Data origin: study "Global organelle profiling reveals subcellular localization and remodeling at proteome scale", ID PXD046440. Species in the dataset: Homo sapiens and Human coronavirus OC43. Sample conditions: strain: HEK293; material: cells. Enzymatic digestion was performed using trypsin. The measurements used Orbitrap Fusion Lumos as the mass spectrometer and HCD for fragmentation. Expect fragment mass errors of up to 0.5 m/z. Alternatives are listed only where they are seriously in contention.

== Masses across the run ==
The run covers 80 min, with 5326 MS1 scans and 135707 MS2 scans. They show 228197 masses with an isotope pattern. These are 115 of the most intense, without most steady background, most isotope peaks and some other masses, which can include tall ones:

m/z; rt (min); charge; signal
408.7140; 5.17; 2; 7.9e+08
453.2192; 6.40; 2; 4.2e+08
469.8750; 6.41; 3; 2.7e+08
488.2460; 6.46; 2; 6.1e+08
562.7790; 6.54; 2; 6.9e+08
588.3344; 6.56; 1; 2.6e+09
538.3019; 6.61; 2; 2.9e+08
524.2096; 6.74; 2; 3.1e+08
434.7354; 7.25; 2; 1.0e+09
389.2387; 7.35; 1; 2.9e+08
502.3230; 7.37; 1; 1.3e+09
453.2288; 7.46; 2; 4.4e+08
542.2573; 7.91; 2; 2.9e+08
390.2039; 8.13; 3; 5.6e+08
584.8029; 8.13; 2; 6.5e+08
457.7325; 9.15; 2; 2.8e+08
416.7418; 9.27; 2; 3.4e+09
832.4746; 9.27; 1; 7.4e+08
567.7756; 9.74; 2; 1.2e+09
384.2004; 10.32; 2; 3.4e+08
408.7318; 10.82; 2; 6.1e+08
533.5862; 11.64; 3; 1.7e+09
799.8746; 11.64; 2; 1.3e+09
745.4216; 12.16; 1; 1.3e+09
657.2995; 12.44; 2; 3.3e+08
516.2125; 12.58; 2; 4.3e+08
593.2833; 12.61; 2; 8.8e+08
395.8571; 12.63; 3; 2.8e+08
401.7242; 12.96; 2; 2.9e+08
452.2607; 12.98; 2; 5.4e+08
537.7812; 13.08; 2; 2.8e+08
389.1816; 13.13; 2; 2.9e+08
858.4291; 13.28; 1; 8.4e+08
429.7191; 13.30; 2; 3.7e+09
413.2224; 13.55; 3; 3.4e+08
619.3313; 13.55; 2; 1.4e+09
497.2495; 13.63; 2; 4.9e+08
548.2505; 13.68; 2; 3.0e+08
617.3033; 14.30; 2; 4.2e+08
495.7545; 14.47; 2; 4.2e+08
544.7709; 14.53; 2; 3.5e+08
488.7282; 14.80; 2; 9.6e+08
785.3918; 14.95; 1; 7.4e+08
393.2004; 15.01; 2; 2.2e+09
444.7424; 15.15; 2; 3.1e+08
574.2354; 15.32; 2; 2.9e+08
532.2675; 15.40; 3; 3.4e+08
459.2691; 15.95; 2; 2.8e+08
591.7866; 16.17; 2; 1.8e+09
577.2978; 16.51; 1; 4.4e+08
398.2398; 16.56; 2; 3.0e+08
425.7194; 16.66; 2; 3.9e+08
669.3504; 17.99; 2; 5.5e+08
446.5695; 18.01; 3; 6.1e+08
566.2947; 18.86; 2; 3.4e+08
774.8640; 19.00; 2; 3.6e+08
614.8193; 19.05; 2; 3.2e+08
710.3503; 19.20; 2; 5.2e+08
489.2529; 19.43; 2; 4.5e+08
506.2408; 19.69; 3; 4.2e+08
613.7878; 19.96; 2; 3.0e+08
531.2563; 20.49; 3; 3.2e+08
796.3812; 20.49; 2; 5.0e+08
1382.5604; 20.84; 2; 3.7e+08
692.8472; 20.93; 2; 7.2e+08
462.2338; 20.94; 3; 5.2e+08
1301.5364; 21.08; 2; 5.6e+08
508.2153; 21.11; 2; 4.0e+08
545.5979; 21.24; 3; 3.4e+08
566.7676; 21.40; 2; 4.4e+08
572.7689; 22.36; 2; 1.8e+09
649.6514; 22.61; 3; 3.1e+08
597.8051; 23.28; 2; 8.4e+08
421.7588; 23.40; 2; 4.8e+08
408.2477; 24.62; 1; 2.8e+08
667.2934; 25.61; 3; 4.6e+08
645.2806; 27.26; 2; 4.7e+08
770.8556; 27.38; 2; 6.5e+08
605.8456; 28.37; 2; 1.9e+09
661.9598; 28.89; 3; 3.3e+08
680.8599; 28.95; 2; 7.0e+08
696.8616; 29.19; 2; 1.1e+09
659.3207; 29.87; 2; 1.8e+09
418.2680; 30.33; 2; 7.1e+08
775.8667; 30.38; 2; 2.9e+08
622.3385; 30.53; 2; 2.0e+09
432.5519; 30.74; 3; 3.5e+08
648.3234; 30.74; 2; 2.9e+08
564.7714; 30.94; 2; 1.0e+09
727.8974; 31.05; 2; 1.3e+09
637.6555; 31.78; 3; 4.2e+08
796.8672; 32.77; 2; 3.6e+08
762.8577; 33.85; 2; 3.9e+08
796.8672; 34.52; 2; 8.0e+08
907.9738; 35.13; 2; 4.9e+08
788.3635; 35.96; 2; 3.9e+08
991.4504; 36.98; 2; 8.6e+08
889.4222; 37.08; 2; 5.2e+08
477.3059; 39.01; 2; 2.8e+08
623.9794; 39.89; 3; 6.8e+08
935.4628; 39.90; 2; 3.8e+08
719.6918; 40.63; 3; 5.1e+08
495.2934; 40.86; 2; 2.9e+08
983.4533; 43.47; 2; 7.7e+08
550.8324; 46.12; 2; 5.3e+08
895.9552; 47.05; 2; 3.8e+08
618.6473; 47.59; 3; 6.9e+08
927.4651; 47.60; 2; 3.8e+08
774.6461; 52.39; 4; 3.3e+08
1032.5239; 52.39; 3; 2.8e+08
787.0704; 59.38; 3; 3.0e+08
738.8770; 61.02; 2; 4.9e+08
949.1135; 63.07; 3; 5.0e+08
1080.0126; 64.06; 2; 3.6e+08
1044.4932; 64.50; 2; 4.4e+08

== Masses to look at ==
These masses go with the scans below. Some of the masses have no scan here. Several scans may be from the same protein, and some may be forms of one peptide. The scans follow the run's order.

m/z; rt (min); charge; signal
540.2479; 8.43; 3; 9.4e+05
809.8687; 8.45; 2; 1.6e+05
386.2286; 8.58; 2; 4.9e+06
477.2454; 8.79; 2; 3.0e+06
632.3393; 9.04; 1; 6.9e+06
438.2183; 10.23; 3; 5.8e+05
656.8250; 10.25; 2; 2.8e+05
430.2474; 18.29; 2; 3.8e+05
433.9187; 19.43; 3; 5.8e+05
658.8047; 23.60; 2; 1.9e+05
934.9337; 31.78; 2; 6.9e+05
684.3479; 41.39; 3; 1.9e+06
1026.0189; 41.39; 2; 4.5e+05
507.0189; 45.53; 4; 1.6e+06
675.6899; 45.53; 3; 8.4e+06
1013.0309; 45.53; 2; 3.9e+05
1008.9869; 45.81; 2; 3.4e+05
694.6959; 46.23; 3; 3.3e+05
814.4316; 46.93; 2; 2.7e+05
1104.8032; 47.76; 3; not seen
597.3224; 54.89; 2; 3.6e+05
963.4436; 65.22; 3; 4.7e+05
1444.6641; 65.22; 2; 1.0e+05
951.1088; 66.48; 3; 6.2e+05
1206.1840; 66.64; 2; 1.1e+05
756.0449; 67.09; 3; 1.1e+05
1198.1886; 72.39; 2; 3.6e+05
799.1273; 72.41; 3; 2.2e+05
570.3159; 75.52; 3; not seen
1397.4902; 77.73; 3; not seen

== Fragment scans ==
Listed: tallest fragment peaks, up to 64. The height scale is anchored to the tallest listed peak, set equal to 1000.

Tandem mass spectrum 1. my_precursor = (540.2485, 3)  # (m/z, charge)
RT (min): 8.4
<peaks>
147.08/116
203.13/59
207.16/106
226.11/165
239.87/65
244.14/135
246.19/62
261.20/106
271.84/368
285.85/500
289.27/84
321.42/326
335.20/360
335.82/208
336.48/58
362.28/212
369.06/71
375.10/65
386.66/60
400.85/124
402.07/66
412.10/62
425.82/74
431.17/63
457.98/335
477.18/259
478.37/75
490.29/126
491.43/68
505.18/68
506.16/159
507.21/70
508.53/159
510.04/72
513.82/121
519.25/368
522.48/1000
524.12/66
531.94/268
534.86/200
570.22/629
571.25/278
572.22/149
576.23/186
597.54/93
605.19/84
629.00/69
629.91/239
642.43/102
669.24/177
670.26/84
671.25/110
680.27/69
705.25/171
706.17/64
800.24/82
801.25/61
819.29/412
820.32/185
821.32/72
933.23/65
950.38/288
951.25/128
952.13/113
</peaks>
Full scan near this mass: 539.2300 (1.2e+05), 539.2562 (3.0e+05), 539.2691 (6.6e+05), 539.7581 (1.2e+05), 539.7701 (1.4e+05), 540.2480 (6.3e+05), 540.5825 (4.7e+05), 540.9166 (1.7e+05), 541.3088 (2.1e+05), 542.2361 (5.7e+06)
Marked peaks: 147.08: y1, 261.20: y2, 362.28: y3, 477.18: y4, 576.23: y5, 705.25: y6, 819.29: y7, 950.38: y8, 570.22: b4, 285.85: b4²⁺, 669.24: b5, 335.20: b5²⁺, 800.24: b6, 400.85: b6²⁺, 457.98: b7²⁺, 522.48: b8²⁺, 680.27: b11²⁺, 671.25: b11-NH3²⁺ or b11-H2O²⁺, 478.37: y4 iso1, 571.25: b4 iso1, 670.26: b5 iso1, 706.17: y6 iso1, 820.32: y7 iso1, 951.25: y8 iso1
Suggested sequence: M(+15.99)REHVMNEVDTNK - secure

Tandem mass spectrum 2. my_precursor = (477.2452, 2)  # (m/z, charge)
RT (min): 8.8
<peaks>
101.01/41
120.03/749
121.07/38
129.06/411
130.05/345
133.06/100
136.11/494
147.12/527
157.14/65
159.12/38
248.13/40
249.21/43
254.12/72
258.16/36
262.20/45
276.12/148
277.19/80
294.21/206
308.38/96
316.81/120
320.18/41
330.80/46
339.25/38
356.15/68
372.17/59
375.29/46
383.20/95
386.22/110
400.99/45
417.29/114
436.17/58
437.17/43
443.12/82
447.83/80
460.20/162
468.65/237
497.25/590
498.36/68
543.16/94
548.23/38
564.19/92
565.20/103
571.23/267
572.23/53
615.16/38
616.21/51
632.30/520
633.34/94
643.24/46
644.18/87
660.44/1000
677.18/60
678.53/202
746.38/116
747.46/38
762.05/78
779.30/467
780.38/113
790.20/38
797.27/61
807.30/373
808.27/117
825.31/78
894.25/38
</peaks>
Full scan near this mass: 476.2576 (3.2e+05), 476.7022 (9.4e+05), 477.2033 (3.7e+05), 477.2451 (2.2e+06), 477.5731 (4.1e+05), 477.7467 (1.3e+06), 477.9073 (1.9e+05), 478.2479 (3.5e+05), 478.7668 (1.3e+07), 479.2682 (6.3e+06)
Marked peaks: 147.12: y1, 294.21: y2, 571.23: y4, 254.12: b2, 383.20: b3, 497.25: b4, 660.44: b5, 807.30: b6, 276.12: y2-H2O, 643.24: b5-NH3, 129.06: a1, 120.03: immonium F, 136.11: immonium Y, 498.36: b4 iso1, 572.23: y4 iso1, 808.27: b6 iso1
Suggested sequence: RPENYFK - secure

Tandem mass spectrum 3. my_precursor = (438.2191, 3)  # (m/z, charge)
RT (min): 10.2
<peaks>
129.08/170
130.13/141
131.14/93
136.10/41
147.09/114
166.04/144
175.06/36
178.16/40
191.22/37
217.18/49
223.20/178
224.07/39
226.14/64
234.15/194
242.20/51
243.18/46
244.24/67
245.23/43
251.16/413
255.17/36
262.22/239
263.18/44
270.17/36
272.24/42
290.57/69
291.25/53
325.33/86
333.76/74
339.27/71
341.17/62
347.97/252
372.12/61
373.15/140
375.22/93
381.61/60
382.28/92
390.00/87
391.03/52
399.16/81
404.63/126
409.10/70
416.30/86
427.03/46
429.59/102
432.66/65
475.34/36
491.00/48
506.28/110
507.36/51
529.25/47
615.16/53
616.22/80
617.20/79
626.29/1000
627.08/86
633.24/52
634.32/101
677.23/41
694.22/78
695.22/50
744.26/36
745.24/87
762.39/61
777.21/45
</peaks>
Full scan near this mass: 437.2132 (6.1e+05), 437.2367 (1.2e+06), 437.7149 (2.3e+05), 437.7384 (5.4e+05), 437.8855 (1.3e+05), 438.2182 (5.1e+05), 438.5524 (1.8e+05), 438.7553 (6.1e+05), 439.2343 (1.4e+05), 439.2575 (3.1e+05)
Marked peaks: 147.09: y1, 262.22: y2, 375.22: y3, 506.28: y4, 272.24: b2, 409.10: b3, 694.22: b6, 404.63: b7²⁺, 129.08: y1-H2O, 347.97: b6²⁺ or y9³⁺, 507.36: y4 iso1
Suggested sequence: DRHNGNIMLDK - secure

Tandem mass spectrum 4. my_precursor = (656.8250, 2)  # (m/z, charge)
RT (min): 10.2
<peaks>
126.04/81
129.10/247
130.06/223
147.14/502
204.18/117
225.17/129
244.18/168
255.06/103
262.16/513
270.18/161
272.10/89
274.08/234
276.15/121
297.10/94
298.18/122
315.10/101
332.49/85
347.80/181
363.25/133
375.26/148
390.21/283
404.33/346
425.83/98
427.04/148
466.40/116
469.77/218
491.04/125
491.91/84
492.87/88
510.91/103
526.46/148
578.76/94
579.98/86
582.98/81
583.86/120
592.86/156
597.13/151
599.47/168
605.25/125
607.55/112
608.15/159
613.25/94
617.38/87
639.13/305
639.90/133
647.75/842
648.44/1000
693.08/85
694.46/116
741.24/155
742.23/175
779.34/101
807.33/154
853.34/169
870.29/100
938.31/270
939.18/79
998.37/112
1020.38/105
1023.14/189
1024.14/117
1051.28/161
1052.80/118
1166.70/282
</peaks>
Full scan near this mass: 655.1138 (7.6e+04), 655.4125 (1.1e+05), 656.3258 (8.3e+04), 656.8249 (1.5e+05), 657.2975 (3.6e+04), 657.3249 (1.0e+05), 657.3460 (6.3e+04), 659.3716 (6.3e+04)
Same neutral mass as scan 3, in a different charge state and at about the same time. The peaks in common include that scan's b2, b6, b7²⁺, y1, y2 and y3.
Marked peaks: 147.14: y1, 262.16: y2, 375.26: y3, 599.47: y10²⁺, 272.10: b2, 694.46: b6, 807.33: b7, 404.33: b7²⁺, 938.31: b8, 1166.70: b10, 129.10: y1-H2O, 255.06: b2-NH3, 244.18: a2 or y2-H2O, 647.75: p-H2O²⁺, 939.18: b8 iso1
Suggested sequence: DRHNGNIMLDK - secure

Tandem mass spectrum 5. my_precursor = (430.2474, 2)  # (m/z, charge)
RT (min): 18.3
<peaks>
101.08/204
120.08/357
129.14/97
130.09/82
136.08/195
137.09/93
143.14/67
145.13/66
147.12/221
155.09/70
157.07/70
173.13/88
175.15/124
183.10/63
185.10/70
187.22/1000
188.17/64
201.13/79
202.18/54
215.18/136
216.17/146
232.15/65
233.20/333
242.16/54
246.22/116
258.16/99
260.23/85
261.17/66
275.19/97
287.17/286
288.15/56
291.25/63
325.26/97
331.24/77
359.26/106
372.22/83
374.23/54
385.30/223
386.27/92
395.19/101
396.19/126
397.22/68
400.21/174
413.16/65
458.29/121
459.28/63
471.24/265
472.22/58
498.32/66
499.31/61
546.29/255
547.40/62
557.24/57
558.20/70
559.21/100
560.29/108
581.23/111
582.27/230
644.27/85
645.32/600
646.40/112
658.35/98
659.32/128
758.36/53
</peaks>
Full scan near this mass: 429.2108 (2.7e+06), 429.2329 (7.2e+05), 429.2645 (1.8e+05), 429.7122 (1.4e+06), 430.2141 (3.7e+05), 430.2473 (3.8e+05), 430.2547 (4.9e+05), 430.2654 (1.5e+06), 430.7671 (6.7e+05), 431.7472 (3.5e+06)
Marked peaks: 147.12: y1, 260.23: y2, 331.24: y3, 546.29: y5, 659.32: y6, 201.13: b2, 129.14: y1-H2O, 242.16: y2-H2O, 183.10: b2-H2O, 582.27: b6-H2O, 173.13: a2, 547.40: y5 iso1
Suggested sequence: EALSQALK - probable

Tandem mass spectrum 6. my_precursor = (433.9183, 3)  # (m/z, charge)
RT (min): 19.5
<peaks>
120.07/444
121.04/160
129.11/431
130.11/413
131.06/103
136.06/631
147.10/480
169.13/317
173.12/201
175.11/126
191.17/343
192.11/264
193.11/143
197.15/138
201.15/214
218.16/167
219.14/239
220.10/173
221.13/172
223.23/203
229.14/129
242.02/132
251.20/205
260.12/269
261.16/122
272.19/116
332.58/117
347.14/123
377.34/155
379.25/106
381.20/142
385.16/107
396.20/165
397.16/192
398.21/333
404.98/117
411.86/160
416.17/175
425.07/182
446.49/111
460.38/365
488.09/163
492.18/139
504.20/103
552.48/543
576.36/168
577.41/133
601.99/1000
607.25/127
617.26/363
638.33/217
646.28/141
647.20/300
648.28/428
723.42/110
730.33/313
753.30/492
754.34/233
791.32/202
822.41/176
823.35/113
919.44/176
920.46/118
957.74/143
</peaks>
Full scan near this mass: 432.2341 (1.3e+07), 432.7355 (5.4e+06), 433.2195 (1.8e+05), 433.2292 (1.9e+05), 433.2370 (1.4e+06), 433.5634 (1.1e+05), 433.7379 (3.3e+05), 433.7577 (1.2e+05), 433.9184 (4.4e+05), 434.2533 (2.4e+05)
Marked peaks: 147.10: y1, 218.16: y2, 381.20: y3, 191.17: y3²⁺, 488.09: y8²⁺, 552.48: y9²⁺, 601.99: y10²⁺, 197.15: b2, 791.32: b7, 396.20: b7²⁺, 919.44: b8, 460.38: b8²⁺, 129.11: y1-H2O, 201.15: y2-NH3, 169.13: a2, 136.06: immonium Y, 920.46: b8 iso1
Suggested sequence: PVERPLVQYAK - probable

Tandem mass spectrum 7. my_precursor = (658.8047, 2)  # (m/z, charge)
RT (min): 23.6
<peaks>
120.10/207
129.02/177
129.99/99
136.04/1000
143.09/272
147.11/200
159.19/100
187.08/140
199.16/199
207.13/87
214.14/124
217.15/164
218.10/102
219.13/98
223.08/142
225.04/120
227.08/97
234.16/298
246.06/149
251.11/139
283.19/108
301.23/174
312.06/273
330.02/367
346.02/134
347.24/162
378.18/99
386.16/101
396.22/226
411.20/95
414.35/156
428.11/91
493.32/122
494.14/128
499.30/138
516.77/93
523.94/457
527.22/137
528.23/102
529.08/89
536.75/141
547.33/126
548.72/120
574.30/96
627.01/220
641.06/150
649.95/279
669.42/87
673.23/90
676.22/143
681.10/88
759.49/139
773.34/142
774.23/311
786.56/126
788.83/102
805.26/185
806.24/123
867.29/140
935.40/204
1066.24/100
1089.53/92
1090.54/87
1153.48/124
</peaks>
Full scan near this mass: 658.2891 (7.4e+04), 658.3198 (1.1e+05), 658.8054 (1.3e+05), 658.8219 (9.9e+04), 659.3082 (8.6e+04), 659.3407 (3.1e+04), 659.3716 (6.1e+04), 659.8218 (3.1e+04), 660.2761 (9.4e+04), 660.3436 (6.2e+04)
Marked peaks: 147.11: y1, 234.16: y2, 347.24: y3, 547.33: y5, 676.22: y6, 805.26: y7, 1153.48: y10, 251.11: b2, 641.06: b5, 129.02: y1-H2O, 935.40: y8-NH3, 494.14: b4-H2O, 223.08: a2, 330.02: y3-NH3 or y6-H2O²⁺, 1066.24: y9 or b9-NH3, 649.95: p-H2O²⁺, 806.24: y7 iso1
Suggested sequence: YSNM(+15.99)EESLLSK - secure

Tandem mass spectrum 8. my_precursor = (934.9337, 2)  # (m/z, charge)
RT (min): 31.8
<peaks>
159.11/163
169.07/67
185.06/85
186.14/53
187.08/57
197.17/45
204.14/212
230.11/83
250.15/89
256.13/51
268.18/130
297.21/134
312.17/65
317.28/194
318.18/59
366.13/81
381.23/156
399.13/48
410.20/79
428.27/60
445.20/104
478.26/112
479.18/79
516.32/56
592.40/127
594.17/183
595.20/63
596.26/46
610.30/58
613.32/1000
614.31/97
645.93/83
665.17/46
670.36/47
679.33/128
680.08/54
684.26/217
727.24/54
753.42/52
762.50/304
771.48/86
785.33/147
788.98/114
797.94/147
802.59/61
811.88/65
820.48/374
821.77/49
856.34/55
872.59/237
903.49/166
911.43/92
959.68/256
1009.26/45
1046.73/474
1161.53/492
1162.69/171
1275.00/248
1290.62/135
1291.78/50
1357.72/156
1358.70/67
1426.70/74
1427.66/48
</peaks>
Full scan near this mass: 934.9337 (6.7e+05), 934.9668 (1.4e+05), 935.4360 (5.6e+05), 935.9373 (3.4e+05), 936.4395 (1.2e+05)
Marked peaks: 204.14: y2, 317.28: y3, 445.20: y4, 516.32: y5, 613.32: y6, 684.26: y7, 785.33: y8, 872.59: y9, 959.68: y10, 1046.73: y11, 1161.53: y12, 820.48: y16²⁺, 159.11: b2, 230.11: b3, 187.08: y2-NH3, 1357.72: y14-H2O, 771.48: y16-H3PO4²⁺, 610.30: b7-H3PO4, 614.31: y6 iso1, 1162.69: y12 iso1
Suggested sequence: SAAPS(+79.97)TLDSSSTAPAQLGK - uncertain; alternatively SAAPST(+79.97)LDSSSTAPAQLGK - uncertain
Too few site-determining ions to place the modification firmly.

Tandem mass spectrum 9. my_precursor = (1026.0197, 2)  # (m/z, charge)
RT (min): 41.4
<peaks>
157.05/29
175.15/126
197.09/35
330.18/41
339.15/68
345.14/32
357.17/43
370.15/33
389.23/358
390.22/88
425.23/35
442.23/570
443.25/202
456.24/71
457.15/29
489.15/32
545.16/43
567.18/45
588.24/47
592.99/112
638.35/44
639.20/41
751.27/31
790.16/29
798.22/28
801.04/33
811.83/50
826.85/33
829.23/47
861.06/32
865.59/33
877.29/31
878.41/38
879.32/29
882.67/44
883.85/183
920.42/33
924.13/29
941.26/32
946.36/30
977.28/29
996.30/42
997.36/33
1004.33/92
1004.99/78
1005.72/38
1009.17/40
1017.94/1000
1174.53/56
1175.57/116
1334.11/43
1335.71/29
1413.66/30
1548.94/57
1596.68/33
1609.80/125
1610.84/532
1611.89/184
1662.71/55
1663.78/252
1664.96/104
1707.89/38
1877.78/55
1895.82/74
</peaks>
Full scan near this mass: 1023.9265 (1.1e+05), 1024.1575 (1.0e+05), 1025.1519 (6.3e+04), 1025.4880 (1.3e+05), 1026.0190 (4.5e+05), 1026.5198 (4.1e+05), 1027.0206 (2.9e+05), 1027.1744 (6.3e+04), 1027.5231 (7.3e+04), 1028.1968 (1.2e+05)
Marked peaks: 175.15: y1, 389.23: y3, 1005.72: y8, 1609.80: y16, 442.23: b4, 1174.53: b13, 1662.71: b17, 157.05: y1-H2O, 1707.89: y17-NH3, 425.23: b4-NH3, 1017.94: p-NH3²⁺, 390.22: y3 iso1, 443.25: b4 iso1
Suggested sequence: RVADGGGAGGTFQPYLDTLR - probable

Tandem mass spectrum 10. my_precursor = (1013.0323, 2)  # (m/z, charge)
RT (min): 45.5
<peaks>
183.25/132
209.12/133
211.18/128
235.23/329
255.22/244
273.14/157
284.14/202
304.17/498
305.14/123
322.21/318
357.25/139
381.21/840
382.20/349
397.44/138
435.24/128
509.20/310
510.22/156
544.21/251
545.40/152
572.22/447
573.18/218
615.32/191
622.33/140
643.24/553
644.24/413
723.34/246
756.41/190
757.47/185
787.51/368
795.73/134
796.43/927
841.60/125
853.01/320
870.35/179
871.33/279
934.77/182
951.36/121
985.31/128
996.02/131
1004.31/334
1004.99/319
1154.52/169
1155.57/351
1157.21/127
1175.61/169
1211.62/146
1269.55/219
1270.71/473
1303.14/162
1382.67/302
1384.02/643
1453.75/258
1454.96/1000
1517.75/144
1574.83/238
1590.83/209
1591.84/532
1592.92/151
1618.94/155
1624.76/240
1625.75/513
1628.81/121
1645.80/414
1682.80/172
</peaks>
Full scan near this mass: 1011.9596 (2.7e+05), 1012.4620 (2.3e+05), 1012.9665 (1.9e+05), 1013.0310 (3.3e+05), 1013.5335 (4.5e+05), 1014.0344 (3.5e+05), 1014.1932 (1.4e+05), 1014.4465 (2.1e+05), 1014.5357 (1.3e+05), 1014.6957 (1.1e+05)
Marked peaks: 284.14: y2, 381.21: y3, 509.20: y5, 622.33: y6, 723.34: y7, 870.35: y8, 1154.52: y11, 1269.55: y12, 1382.67: y13, 1453.75: y14, 1590.83: y15, 322.21: b3, 435.24: b4, 572.22: b5, 643.24: b6, 756.41: b7, 871.33: b8, 985.31: b9, 1155.57: b11, 787.51: b15²⁺, 304.17: b3-H2O, 544.21: a5, 615.32: a6, 1004.31: p-H2O²⁺, 1004.99: p-NH3²⁺, 573.18: b5 iso1
Suggested sequence: GTYIHALDNGLFTLGAPHK - secure

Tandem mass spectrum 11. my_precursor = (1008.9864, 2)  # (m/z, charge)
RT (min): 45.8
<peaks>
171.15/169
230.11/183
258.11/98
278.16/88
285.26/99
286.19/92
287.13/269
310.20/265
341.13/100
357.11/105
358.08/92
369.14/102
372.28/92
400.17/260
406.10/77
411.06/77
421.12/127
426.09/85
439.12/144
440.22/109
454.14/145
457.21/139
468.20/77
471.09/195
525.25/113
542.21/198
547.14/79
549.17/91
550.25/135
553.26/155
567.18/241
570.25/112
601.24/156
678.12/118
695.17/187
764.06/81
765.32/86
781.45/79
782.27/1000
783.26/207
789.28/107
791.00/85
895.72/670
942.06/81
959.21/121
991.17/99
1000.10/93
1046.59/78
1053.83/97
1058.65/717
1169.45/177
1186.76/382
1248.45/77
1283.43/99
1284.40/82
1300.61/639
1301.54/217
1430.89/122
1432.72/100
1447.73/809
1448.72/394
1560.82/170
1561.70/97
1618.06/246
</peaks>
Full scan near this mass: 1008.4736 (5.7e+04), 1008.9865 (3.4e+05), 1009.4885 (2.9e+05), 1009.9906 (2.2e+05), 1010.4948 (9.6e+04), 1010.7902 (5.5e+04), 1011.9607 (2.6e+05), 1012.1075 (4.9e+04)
Marked peaks: 310.20: y2, 567.18: y4, 695.17: y5, 782.27: y6, 895.72: y7, 1058.65: y8, 1186.76: y9, 1300.61: y10, 1447.73: y11, 1560.82: y12, 1618.06: y13, 171.15: b2, 285.26: b3, 400.17: b4, 457.21: b5, 570.25: b6, 550.25: y4-NH3, 765.32: y6-NH3, 553.26: b6-NH3, 1432.72: b13-H2O, 372.28: a4, 542.21: a6, 439.12: y3 or b5-H2O, 1000.10: p-H2O²⁺, 783.26: y6 iso1, 1301.54: y10 iso1, 1448.72: y11 iso1
Suggested sequence: AVNDGLFNQYISQQEYK - secure

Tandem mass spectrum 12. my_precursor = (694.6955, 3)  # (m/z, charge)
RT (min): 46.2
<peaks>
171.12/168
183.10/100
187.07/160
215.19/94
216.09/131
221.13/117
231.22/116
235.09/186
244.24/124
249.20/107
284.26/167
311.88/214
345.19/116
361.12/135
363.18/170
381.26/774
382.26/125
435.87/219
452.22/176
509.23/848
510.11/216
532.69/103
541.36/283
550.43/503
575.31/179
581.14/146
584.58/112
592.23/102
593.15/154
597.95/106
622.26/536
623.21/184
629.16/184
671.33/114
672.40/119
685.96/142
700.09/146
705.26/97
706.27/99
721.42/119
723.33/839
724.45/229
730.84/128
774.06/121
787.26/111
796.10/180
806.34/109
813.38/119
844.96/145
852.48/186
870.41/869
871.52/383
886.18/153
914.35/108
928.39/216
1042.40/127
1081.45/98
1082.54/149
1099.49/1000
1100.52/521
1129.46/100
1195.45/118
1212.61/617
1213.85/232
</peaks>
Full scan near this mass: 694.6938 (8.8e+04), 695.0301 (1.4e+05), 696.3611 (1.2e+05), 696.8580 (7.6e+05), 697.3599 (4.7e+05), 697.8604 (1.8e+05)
Marked peaks: 284.26: y2, 381.26: y3, 452.22: y4, 509.23: y5, 622.26: y6, 311.88: y6²⁺, 723.33: y7, 870.41: y8, 435.87: y8²⁺, 796.10: y15²⁺, 216.09: b2, 629.16: b5, 813.38: b7, 928.39: b8, 1042.40: b9, 1099.49: b10, 550.43: b10²⁺, 1212.61: b11, 730.84: b13²⁺, 363.18: y3-H2O, 361.12: b3-H2O, 1081.45: b10-H2O, 541.36: b10-H2O²⁺, 597.95: b11-H2O²⁺, 671.33: b12-H2O²⁺, 852.48: y16²⁺ or y8-H2O, 382.26: y3 iso1, 510.11: y5 iso1, 623.21: y6 iso1, 724.45: y7 iso1, 871.52: y8 iso1, 1100.52: b10 iso1
Suggested sequence: (+57.02)-GTYIHALDNGLFTLGAPHK - uncertain

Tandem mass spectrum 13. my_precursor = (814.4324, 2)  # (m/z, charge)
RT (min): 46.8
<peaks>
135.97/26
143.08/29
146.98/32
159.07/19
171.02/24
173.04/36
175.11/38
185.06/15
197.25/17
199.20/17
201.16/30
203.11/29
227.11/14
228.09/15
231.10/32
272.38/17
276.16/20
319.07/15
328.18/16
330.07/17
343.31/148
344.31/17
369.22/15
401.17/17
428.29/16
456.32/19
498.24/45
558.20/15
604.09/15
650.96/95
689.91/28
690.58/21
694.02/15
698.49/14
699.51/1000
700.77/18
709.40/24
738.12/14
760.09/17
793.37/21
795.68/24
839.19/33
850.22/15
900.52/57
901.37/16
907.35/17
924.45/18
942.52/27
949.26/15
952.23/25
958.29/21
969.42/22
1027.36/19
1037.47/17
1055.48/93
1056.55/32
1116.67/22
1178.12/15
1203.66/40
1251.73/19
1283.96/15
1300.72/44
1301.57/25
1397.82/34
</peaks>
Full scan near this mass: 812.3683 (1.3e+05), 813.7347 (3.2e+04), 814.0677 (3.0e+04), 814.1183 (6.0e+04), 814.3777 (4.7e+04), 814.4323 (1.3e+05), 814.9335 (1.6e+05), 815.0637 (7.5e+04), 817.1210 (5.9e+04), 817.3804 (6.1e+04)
Marked peaks: 146.98: y1, 343.31: y3, 456.32: y4, 900.52: y8, 1116.67: y10, 1203.66: y11, 1300.72: y12, 650.96: y12²⁺, 1397.82: y13, 699.51: y13²⁺, 231.10: b2, 203.11: a2, 901.37: y8 iso1, 1301.57: y12 iso1
Suggested sequence: TEPPSSEPISFIPVK - secure

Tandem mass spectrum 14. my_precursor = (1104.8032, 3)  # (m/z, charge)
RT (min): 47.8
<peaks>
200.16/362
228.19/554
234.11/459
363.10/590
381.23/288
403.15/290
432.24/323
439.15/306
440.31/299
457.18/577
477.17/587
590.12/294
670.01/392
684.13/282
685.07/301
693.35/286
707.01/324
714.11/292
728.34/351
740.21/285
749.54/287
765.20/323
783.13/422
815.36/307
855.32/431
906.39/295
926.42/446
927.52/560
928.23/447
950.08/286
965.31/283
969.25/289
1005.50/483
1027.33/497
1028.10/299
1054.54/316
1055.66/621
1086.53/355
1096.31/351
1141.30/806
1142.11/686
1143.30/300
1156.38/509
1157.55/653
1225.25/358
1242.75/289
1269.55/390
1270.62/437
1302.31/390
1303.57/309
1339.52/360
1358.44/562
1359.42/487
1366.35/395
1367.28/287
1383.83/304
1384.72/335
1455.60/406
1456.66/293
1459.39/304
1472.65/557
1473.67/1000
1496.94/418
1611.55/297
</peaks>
Marked peaks: 234.11: y2, 363.10: y3, 477.17: y4, 590.12: y5, 1054.54: y9, 1141.30: y10, 1358.44: y12, 965.31: y17²⁺, 1027.33: b9, 1156.38: b10, 1269.55: b11, 457.18: b8²⁺ or a4, 1142.11: y10 iso1, 1359.42: y12 iso1
Suggested sequence: EFHAGQIEDELNLNDIN(+0.98)GC(+57.02)SSGC(+57.02)C(+57.02)LNESK at M+1 - uncertain; alternatively EFHAGQIEDELN(+0.98)LNDINGC(+57.02)SSGC(+57.02)C(+57.02)LNESK at M+1 - outside chance; alternatively EFHAGQIEDELNLN(+0.98)DINGC(+57.02)SSGC(+57.02)C(+57.02)LNESK at M+1 - outside chance

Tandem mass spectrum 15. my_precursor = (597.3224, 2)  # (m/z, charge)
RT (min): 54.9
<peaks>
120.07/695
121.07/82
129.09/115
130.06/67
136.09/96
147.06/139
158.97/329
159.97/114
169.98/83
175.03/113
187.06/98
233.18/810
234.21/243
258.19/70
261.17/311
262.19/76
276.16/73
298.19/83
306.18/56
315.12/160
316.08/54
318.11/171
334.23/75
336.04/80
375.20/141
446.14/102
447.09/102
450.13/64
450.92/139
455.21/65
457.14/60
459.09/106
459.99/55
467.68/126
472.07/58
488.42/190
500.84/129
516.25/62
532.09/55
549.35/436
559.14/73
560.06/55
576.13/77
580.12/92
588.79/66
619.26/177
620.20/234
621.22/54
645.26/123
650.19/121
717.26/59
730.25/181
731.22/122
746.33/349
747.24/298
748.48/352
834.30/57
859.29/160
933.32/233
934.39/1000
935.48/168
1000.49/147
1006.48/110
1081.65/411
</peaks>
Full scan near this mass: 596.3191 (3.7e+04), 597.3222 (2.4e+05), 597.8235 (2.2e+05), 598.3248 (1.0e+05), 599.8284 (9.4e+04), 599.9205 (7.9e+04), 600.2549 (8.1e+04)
Marked peaks: 147.06: y1, 276.16: y2, 375.20: y3, 488.42: y4, 619.26: y5, 933.32: y7, 261.17: b2, 129.09: y1-H2O, 258.19: y2-H2O, 730.25: y6-NH3, 233.18: a2, 120.07: immonium F, 158.97: immonium W
Suggested sequence: IFWQMLVEK - secure

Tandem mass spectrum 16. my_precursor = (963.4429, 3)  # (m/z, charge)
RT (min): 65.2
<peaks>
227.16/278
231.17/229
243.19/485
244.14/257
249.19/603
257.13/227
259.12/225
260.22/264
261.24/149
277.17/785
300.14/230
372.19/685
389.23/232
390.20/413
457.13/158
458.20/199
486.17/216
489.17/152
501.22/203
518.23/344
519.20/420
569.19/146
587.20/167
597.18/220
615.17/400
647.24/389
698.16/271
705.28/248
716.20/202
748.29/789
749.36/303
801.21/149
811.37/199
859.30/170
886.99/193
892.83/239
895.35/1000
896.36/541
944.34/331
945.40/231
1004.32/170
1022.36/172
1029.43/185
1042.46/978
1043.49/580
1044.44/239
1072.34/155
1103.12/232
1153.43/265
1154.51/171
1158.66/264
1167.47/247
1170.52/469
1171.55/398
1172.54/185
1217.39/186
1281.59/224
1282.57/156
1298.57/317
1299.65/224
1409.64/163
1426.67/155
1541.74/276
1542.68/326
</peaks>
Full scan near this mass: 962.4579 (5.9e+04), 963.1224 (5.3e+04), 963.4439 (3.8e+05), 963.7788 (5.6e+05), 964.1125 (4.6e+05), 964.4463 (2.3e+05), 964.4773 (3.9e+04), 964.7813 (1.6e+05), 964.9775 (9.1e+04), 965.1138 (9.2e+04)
Marked peaks: 260.22: y2, 389.23: y3, 518.23: y4, 647.24: y5, 748.29: y6, 895.35: y7, 1042.46: y8, 1170.52: y9, 1298.57: y10, 1426.67: y11, 1541.74: y12, 277.17: b2, 390.20: b3, 519.20: b4, 1004.32: b8, 1153.43: y9-NH3, 1281.59: y10-NH3, 1409.64: y11-NH3, 259.12: b2-H2O, 249.19: a2, 372.19: b3-H2O or y3-NH3, 501.22: b4-H2O or y4-NH3, 749.36: y6 iso1, 896.36: y7 iso1, 1043.49: y8 iso1, 1154.51: y9-NH3 iso1, 1171.55: y9 iso1, 1282.57: y10-NH3 iso1, 1299.65: y10 iso1, 1542.68: y12 iso1
Suggested sequence: EFLEPDSWETLDQQQFFTEEELK - secure

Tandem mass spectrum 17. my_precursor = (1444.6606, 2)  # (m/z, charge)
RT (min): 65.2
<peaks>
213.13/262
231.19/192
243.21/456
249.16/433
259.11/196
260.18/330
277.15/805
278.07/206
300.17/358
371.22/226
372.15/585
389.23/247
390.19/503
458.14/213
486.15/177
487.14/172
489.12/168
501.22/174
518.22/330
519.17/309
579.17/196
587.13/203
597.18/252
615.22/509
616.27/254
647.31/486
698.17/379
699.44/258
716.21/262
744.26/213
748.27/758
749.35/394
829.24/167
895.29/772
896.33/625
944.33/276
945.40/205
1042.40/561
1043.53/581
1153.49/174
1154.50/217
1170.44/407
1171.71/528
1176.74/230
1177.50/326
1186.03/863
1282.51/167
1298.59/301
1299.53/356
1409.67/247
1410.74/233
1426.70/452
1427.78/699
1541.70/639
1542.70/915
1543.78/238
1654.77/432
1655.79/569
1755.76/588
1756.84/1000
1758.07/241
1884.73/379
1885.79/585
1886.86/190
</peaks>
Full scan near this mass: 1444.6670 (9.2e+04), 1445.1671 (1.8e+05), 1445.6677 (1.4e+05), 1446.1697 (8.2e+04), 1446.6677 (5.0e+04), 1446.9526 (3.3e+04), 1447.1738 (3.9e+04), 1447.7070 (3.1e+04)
The same neutral mass as scan 16, at another charge and at about the same time. Recurring here: scan 16's y5, y6, y7, y8, y9, y10, y11 and y12.
Marked peaks: 260.18: y2, 389.23: y3, 518.22: y4, 647.31: y5, 748.27: y6, 895.29: y7, 1042.40: y8, 1170.44: y9, 1298.59: y10, 1426.70: y11, 1541.70: y12, 1654.77: y13, 1755.76: y14, 1884.73: y15, 1186.03: y19²⁺, 277.15: b2, 390.19: b3, 371.22: y3-H2O, 1153.49: y9-NH3, 1409.67: y11-NH3, 1176.74: y19-H2O²⁺, 259.11: b2-H2O, 372.15: b3-H2O, 249.16: a2, 501.22: b4-H2O or y4-NH3, 749.35: y6 iso1, 1410.74: y11-NH3 iso1
Suggested sequence: EFLEPDSWETLDQQQFFTEEELK - secure

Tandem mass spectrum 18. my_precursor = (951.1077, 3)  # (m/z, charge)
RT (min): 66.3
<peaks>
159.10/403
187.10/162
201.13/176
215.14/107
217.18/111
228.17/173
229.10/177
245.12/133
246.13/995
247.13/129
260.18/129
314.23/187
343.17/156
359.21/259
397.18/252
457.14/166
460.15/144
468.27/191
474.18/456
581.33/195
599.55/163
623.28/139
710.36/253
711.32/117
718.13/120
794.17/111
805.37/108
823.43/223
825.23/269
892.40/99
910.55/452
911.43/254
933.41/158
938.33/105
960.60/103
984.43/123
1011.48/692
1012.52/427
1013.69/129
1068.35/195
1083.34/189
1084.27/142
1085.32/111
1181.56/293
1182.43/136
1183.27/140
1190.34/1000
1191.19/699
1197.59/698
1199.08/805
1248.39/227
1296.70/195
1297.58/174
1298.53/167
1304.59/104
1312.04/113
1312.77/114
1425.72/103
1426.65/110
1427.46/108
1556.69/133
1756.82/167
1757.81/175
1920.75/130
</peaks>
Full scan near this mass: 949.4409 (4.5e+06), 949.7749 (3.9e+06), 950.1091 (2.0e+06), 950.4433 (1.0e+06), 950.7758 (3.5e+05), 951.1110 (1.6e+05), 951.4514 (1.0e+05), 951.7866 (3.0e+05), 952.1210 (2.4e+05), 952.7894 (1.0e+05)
Marked peaks: 260.18: y2, 397.18: y3, 468.27: y4, 581.33: y5, 710.36: y6, 823.43: y7, 910.55: y8, 1011.48: y9, 1197.59: y10, 599.55: y10²⁺, 1296.70: y11, 1425.72: y12, 1756.82: y15, 960.60: y16²⁺, 1068.35: y18²⁺, 1190.34: y20²⁺, 1304.59: y22²⁺, 245.12: b2, 359.21: b6²⁺, 805.37: y7-H2O, 892.40: y8-H2O, 1181.56: y20-NH3²⁺ or y20-H2O²⁺, 159.10: immonium W, 711.32: y6 iso1, 911.43: y8 iso1, 1012.52: y9 iso1, 1297.58: y11 iso1, 1757.81: y15 iso1
Suggested sequence: M(+15.99)N(-17.03)LDPFSQYSDEEVWTSLELAHLK - probable

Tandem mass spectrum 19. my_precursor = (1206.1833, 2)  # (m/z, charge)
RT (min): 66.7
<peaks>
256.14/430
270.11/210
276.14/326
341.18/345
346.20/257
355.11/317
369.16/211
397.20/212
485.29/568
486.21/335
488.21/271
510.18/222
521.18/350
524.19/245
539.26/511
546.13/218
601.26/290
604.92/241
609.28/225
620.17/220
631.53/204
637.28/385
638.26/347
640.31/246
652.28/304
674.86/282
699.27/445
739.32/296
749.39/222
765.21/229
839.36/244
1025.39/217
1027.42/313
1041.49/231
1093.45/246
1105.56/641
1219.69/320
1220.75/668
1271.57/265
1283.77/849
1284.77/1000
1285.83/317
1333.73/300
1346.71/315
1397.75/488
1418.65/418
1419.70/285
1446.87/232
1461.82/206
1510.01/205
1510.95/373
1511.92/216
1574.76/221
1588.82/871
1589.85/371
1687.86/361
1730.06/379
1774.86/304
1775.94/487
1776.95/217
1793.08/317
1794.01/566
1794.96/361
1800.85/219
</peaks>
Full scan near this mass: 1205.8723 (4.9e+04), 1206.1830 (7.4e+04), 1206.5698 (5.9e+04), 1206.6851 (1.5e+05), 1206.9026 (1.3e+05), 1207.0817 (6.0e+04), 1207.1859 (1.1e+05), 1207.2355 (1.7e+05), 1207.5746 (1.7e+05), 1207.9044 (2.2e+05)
Marked peaks: 485.29: y4, 1283.77: y11, 1510.01: y13, 1793.08: y16, 346.20: b3-H2O, 601.26: b6-H2O, 699.27: y6 or y12²⁺
Suggested sequence: YSLPASPSVILPIQVM(+15.99)LTPLQK - uncertain

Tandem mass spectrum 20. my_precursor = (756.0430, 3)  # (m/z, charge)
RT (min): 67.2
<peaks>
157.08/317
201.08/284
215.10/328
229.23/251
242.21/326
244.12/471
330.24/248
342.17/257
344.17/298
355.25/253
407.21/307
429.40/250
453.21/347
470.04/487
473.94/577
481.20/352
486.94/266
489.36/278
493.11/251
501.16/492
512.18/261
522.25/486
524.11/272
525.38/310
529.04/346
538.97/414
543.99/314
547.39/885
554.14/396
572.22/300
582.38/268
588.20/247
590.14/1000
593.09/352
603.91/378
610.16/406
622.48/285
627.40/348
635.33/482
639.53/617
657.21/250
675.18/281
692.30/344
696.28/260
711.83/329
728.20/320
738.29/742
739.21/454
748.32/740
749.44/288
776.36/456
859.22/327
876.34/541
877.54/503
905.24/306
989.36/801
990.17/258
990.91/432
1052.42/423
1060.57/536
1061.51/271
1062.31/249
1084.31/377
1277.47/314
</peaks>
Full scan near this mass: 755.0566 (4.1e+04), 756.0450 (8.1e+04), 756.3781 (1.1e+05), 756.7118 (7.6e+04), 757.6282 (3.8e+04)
Marked peaks: 407.21: y3, 522.25: y4, 635.33: y5, 748.32: y6, 876.34: y7, 989.36: y8, 627.40: y15³⁺, 1084.31: y18²⁺, 157.08: b2, 473.94: b8²⁺, 547.39: b9²⁺, 603.91: b10²⁺, 1277.47: b11, 639.53: b11²⁺, 696.28: b12²⁺, 244.12: a3, 675.18: a6, 1060.57: y9 or b18²⁺, 749.44: y6 iso1, 990.17: y8 iso1
Suggested sequence: VGDDC(+57.02)RQDM(+15.99)LALQIIDLFK - secure

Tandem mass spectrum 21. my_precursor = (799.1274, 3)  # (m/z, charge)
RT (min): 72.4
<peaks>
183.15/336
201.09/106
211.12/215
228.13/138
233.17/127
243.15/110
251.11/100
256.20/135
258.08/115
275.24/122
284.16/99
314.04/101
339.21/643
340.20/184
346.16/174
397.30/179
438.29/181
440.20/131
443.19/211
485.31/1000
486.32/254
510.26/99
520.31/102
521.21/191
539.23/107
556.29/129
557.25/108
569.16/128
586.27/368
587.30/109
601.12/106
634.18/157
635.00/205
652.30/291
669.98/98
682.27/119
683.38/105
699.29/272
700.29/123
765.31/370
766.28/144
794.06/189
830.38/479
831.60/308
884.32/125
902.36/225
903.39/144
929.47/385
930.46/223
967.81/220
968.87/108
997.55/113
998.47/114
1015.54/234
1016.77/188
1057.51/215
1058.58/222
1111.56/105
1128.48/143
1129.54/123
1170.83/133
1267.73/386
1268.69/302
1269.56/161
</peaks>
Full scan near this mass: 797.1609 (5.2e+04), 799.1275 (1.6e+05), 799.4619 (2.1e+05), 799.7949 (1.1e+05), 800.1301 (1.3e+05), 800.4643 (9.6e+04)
Marked peaks: 275.24: y2, 485.31: y4, 243.15: y4²⁺, 586.27: y5, 699.29: y6, 830.38: y7, 929.47: y8, 1057.51: y9, 1267.73: y11, 634.18: y11²⁺, 251.11: b2, 902.36: b9, 1015.54: b10, 1128.48: b11, 669.98: b13²⁺, 258.08: y2-NH3, 346.16: b3-H2O, 443.19: b4-H2O, 884.32: b9-H2O, 997.55: b10-H2O, 486.32: y4 iso1, 587.30: y5 iso1, 700.29: y6 iso1, 903.39: b9 iso1, 930.46: y8 iso1, 1129.54: b11 iso1, 1268.69: y11 iso1
Suggested sequence: YSLPASPSVILPIQVMLTPLQK - secure

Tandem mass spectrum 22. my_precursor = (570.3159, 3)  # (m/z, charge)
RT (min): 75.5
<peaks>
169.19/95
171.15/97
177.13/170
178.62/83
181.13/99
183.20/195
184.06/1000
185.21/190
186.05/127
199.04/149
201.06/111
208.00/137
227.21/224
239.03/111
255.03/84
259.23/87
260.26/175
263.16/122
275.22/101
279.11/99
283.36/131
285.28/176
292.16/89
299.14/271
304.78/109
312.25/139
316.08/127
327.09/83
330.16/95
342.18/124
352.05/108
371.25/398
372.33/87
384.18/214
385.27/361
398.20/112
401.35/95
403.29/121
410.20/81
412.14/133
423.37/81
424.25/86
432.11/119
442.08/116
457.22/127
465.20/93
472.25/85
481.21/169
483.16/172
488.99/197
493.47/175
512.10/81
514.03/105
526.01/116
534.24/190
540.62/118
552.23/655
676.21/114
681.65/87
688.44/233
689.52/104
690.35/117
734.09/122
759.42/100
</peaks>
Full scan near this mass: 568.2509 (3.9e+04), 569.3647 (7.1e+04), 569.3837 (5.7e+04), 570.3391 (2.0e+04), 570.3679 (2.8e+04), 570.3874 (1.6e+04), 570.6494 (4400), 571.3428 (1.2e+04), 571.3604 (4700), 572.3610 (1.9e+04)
Marked peaks: -
Suggested sequence: no reliable match

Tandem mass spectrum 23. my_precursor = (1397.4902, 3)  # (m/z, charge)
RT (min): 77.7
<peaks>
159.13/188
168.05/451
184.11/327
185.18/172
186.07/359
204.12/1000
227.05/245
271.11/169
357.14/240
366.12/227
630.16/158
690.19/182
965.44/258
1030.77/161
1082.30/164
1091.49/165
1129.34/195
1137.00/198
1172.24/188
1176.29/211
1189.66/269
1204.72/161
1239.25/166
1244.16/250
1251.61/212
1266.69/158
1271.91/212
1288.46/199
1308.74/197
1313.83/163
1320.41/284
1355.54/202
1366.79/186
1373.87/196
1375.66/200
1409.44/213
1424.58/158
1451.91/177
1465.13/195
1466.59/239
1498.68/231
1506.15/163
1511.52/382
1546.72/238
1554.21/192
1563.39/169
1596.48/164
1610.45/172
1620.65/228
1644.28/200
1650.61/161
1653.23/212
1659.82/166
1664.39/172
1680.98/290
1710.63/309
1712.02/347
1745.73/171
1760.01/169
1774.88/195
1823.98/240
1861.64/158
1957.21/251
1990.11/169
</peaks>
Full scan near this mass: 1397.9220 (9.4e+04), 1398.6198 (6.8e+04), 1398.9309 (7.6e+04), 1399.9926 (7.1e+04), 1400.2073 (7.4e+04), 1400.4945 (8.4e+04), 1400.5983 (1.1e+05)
Marked peaks: 1620.65: y16, 1271.91: b11, 1610.45: b30²⁺, 1320.41: b24-H2O²⁺
Suggested sequence: MVRPLNPRPLPPVVLMLLLLLPPSPLPLAAGDPLPTESR - outside chance

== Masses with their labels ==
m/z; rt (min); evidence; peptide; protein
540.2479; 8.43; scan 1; M(+15.99)REHVMNEVDTNK; NUCB2
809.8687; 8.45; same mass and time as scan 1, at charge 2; M(+15.99)REHVMNEVDTNK; NUCB2
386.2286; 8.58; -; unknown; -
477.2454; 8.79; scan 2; RPENYFK; RINT1
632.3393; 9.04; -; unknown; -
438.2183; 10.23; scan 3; DRHNGNIMLDK; PI4KA (or a close relative)
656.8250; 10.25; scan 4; DRHNGNIMLDK; PI4KA (or a close relative)
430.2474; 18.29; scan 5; EALSQALK; NRDE2
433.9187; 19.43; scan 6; PVERPLVQYAK; SSH2
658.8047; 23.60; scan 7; YSNM(+15.99)EESLLSK; PI4KA
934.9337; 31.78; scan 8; SAAPS(+79.97)TLDSSSTAPAQLGK (site uncertain); SRPRB
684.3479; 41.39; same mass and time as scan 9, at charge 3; RVADGGGAGGTFQPYLDTLR; SRPRB
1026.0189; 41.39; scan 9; RVADGGGAGGTFQPYLDTLR; SRPRB
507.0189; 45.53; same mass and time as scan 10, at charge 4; GTYIHALDNGLFTLGAPHK; FRG1
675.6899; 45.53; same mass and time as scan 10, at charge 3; GTYIHALDNGLFTLGAPHK; FRG1
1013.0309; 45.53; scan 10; GTYIHALDNGLFTLGAPHK; FRG1
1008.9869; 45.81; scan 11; AVNDGLFNQYISQQEYK; MKLN1
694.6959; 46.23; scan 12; (+57.02)-GTYIHALDNGLFTLGAPHK (only a guess); FRG1, if the peptide is right
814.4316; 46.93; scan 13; TEPPSSEPISFIPVK; NRDE2
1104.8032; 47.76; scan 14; EFHAGQIEDELNLNDIN(+0.98)GC(+57.02)SSGC(+57.02)C(+57.02)LNESK at M+1 (uncertain); SSH2
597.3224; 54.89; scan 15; IFWQMLVEK; RINT1
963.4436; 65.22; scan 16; EFLEPDSWETLDQQQFFTEEELK; NUCB2
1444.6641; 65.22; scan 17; EFLEPDSWETLDQQQFFTEEELK; NUCB2
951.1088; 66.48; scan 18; M(+15.99)N(-17.03)LDPFSQYSDEEVWTSLELAHLK; ABCC1
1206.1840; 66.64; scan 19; YSLPASPSVILPIQVM(+15.99)LTPLQK (uncertain); RINT1, if the peptide is right
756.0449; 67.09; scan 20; VGDDC(+57.02)RQDM(+15.99)LALQIIDLFK; PI4KA
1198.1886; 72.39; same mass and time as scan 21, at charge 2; YSLPASPSVILPIQVMLTPLQK; RINT1
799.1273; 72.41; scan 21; YSLPASPSVILPIQVMLTPLQK; RINT1
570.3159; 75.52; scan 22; unknown; -
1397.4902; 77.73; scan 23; MVRPLNPRPLPPVVLMLLLLLPPSPLPLAAGDPLPTESR (only a guess); -

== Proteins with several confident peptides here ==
- Scans 1, 16 and 17: 2 peptides of Nucleobindin-2 (NUCB2, P80303). These scans cover residues 297-309 and 326-348 of its 420 residues.
- Scans 2, 15 and 21: 3 peptides of RAD50-interacting protein 1 (RINT1, Q6NUQ1). These scans cover residues 294-315, 673-681 and 722-728 of its 792 residues. Scan 19 may belong here too.
- Scans 3, 4, 7 and 20: 3 peptides of Phosphatidylinositol 4-kinase alpha (PI4KA, P42356). These scans cover residues 197-207, 1851-1869 and 1957-1967 of its 2102 residues. 1 of the peptides could also come from a close relative.
- Scans 5 and 13: 2 peptides of Nuclear exosome regulator NRDE2 (NRDE2, Q9H7Z3). These scans cover residues 243-257 and 985-992 of its 1164 residues.
- Scans 6 and 14: 2 peptides of Protein phosphatase Slingshot homolog 2 (SSH2, Q76I76). These scans cover residues 536-564 and 1338-1348 of its 1423 residues.
- Scans 8 and 9: 2 peptides of Signal recognition particle receptor subunit beta (SRPRB, Q9Y5M8). These scans cover residues 8-27 and 209-227 of its 271 residues.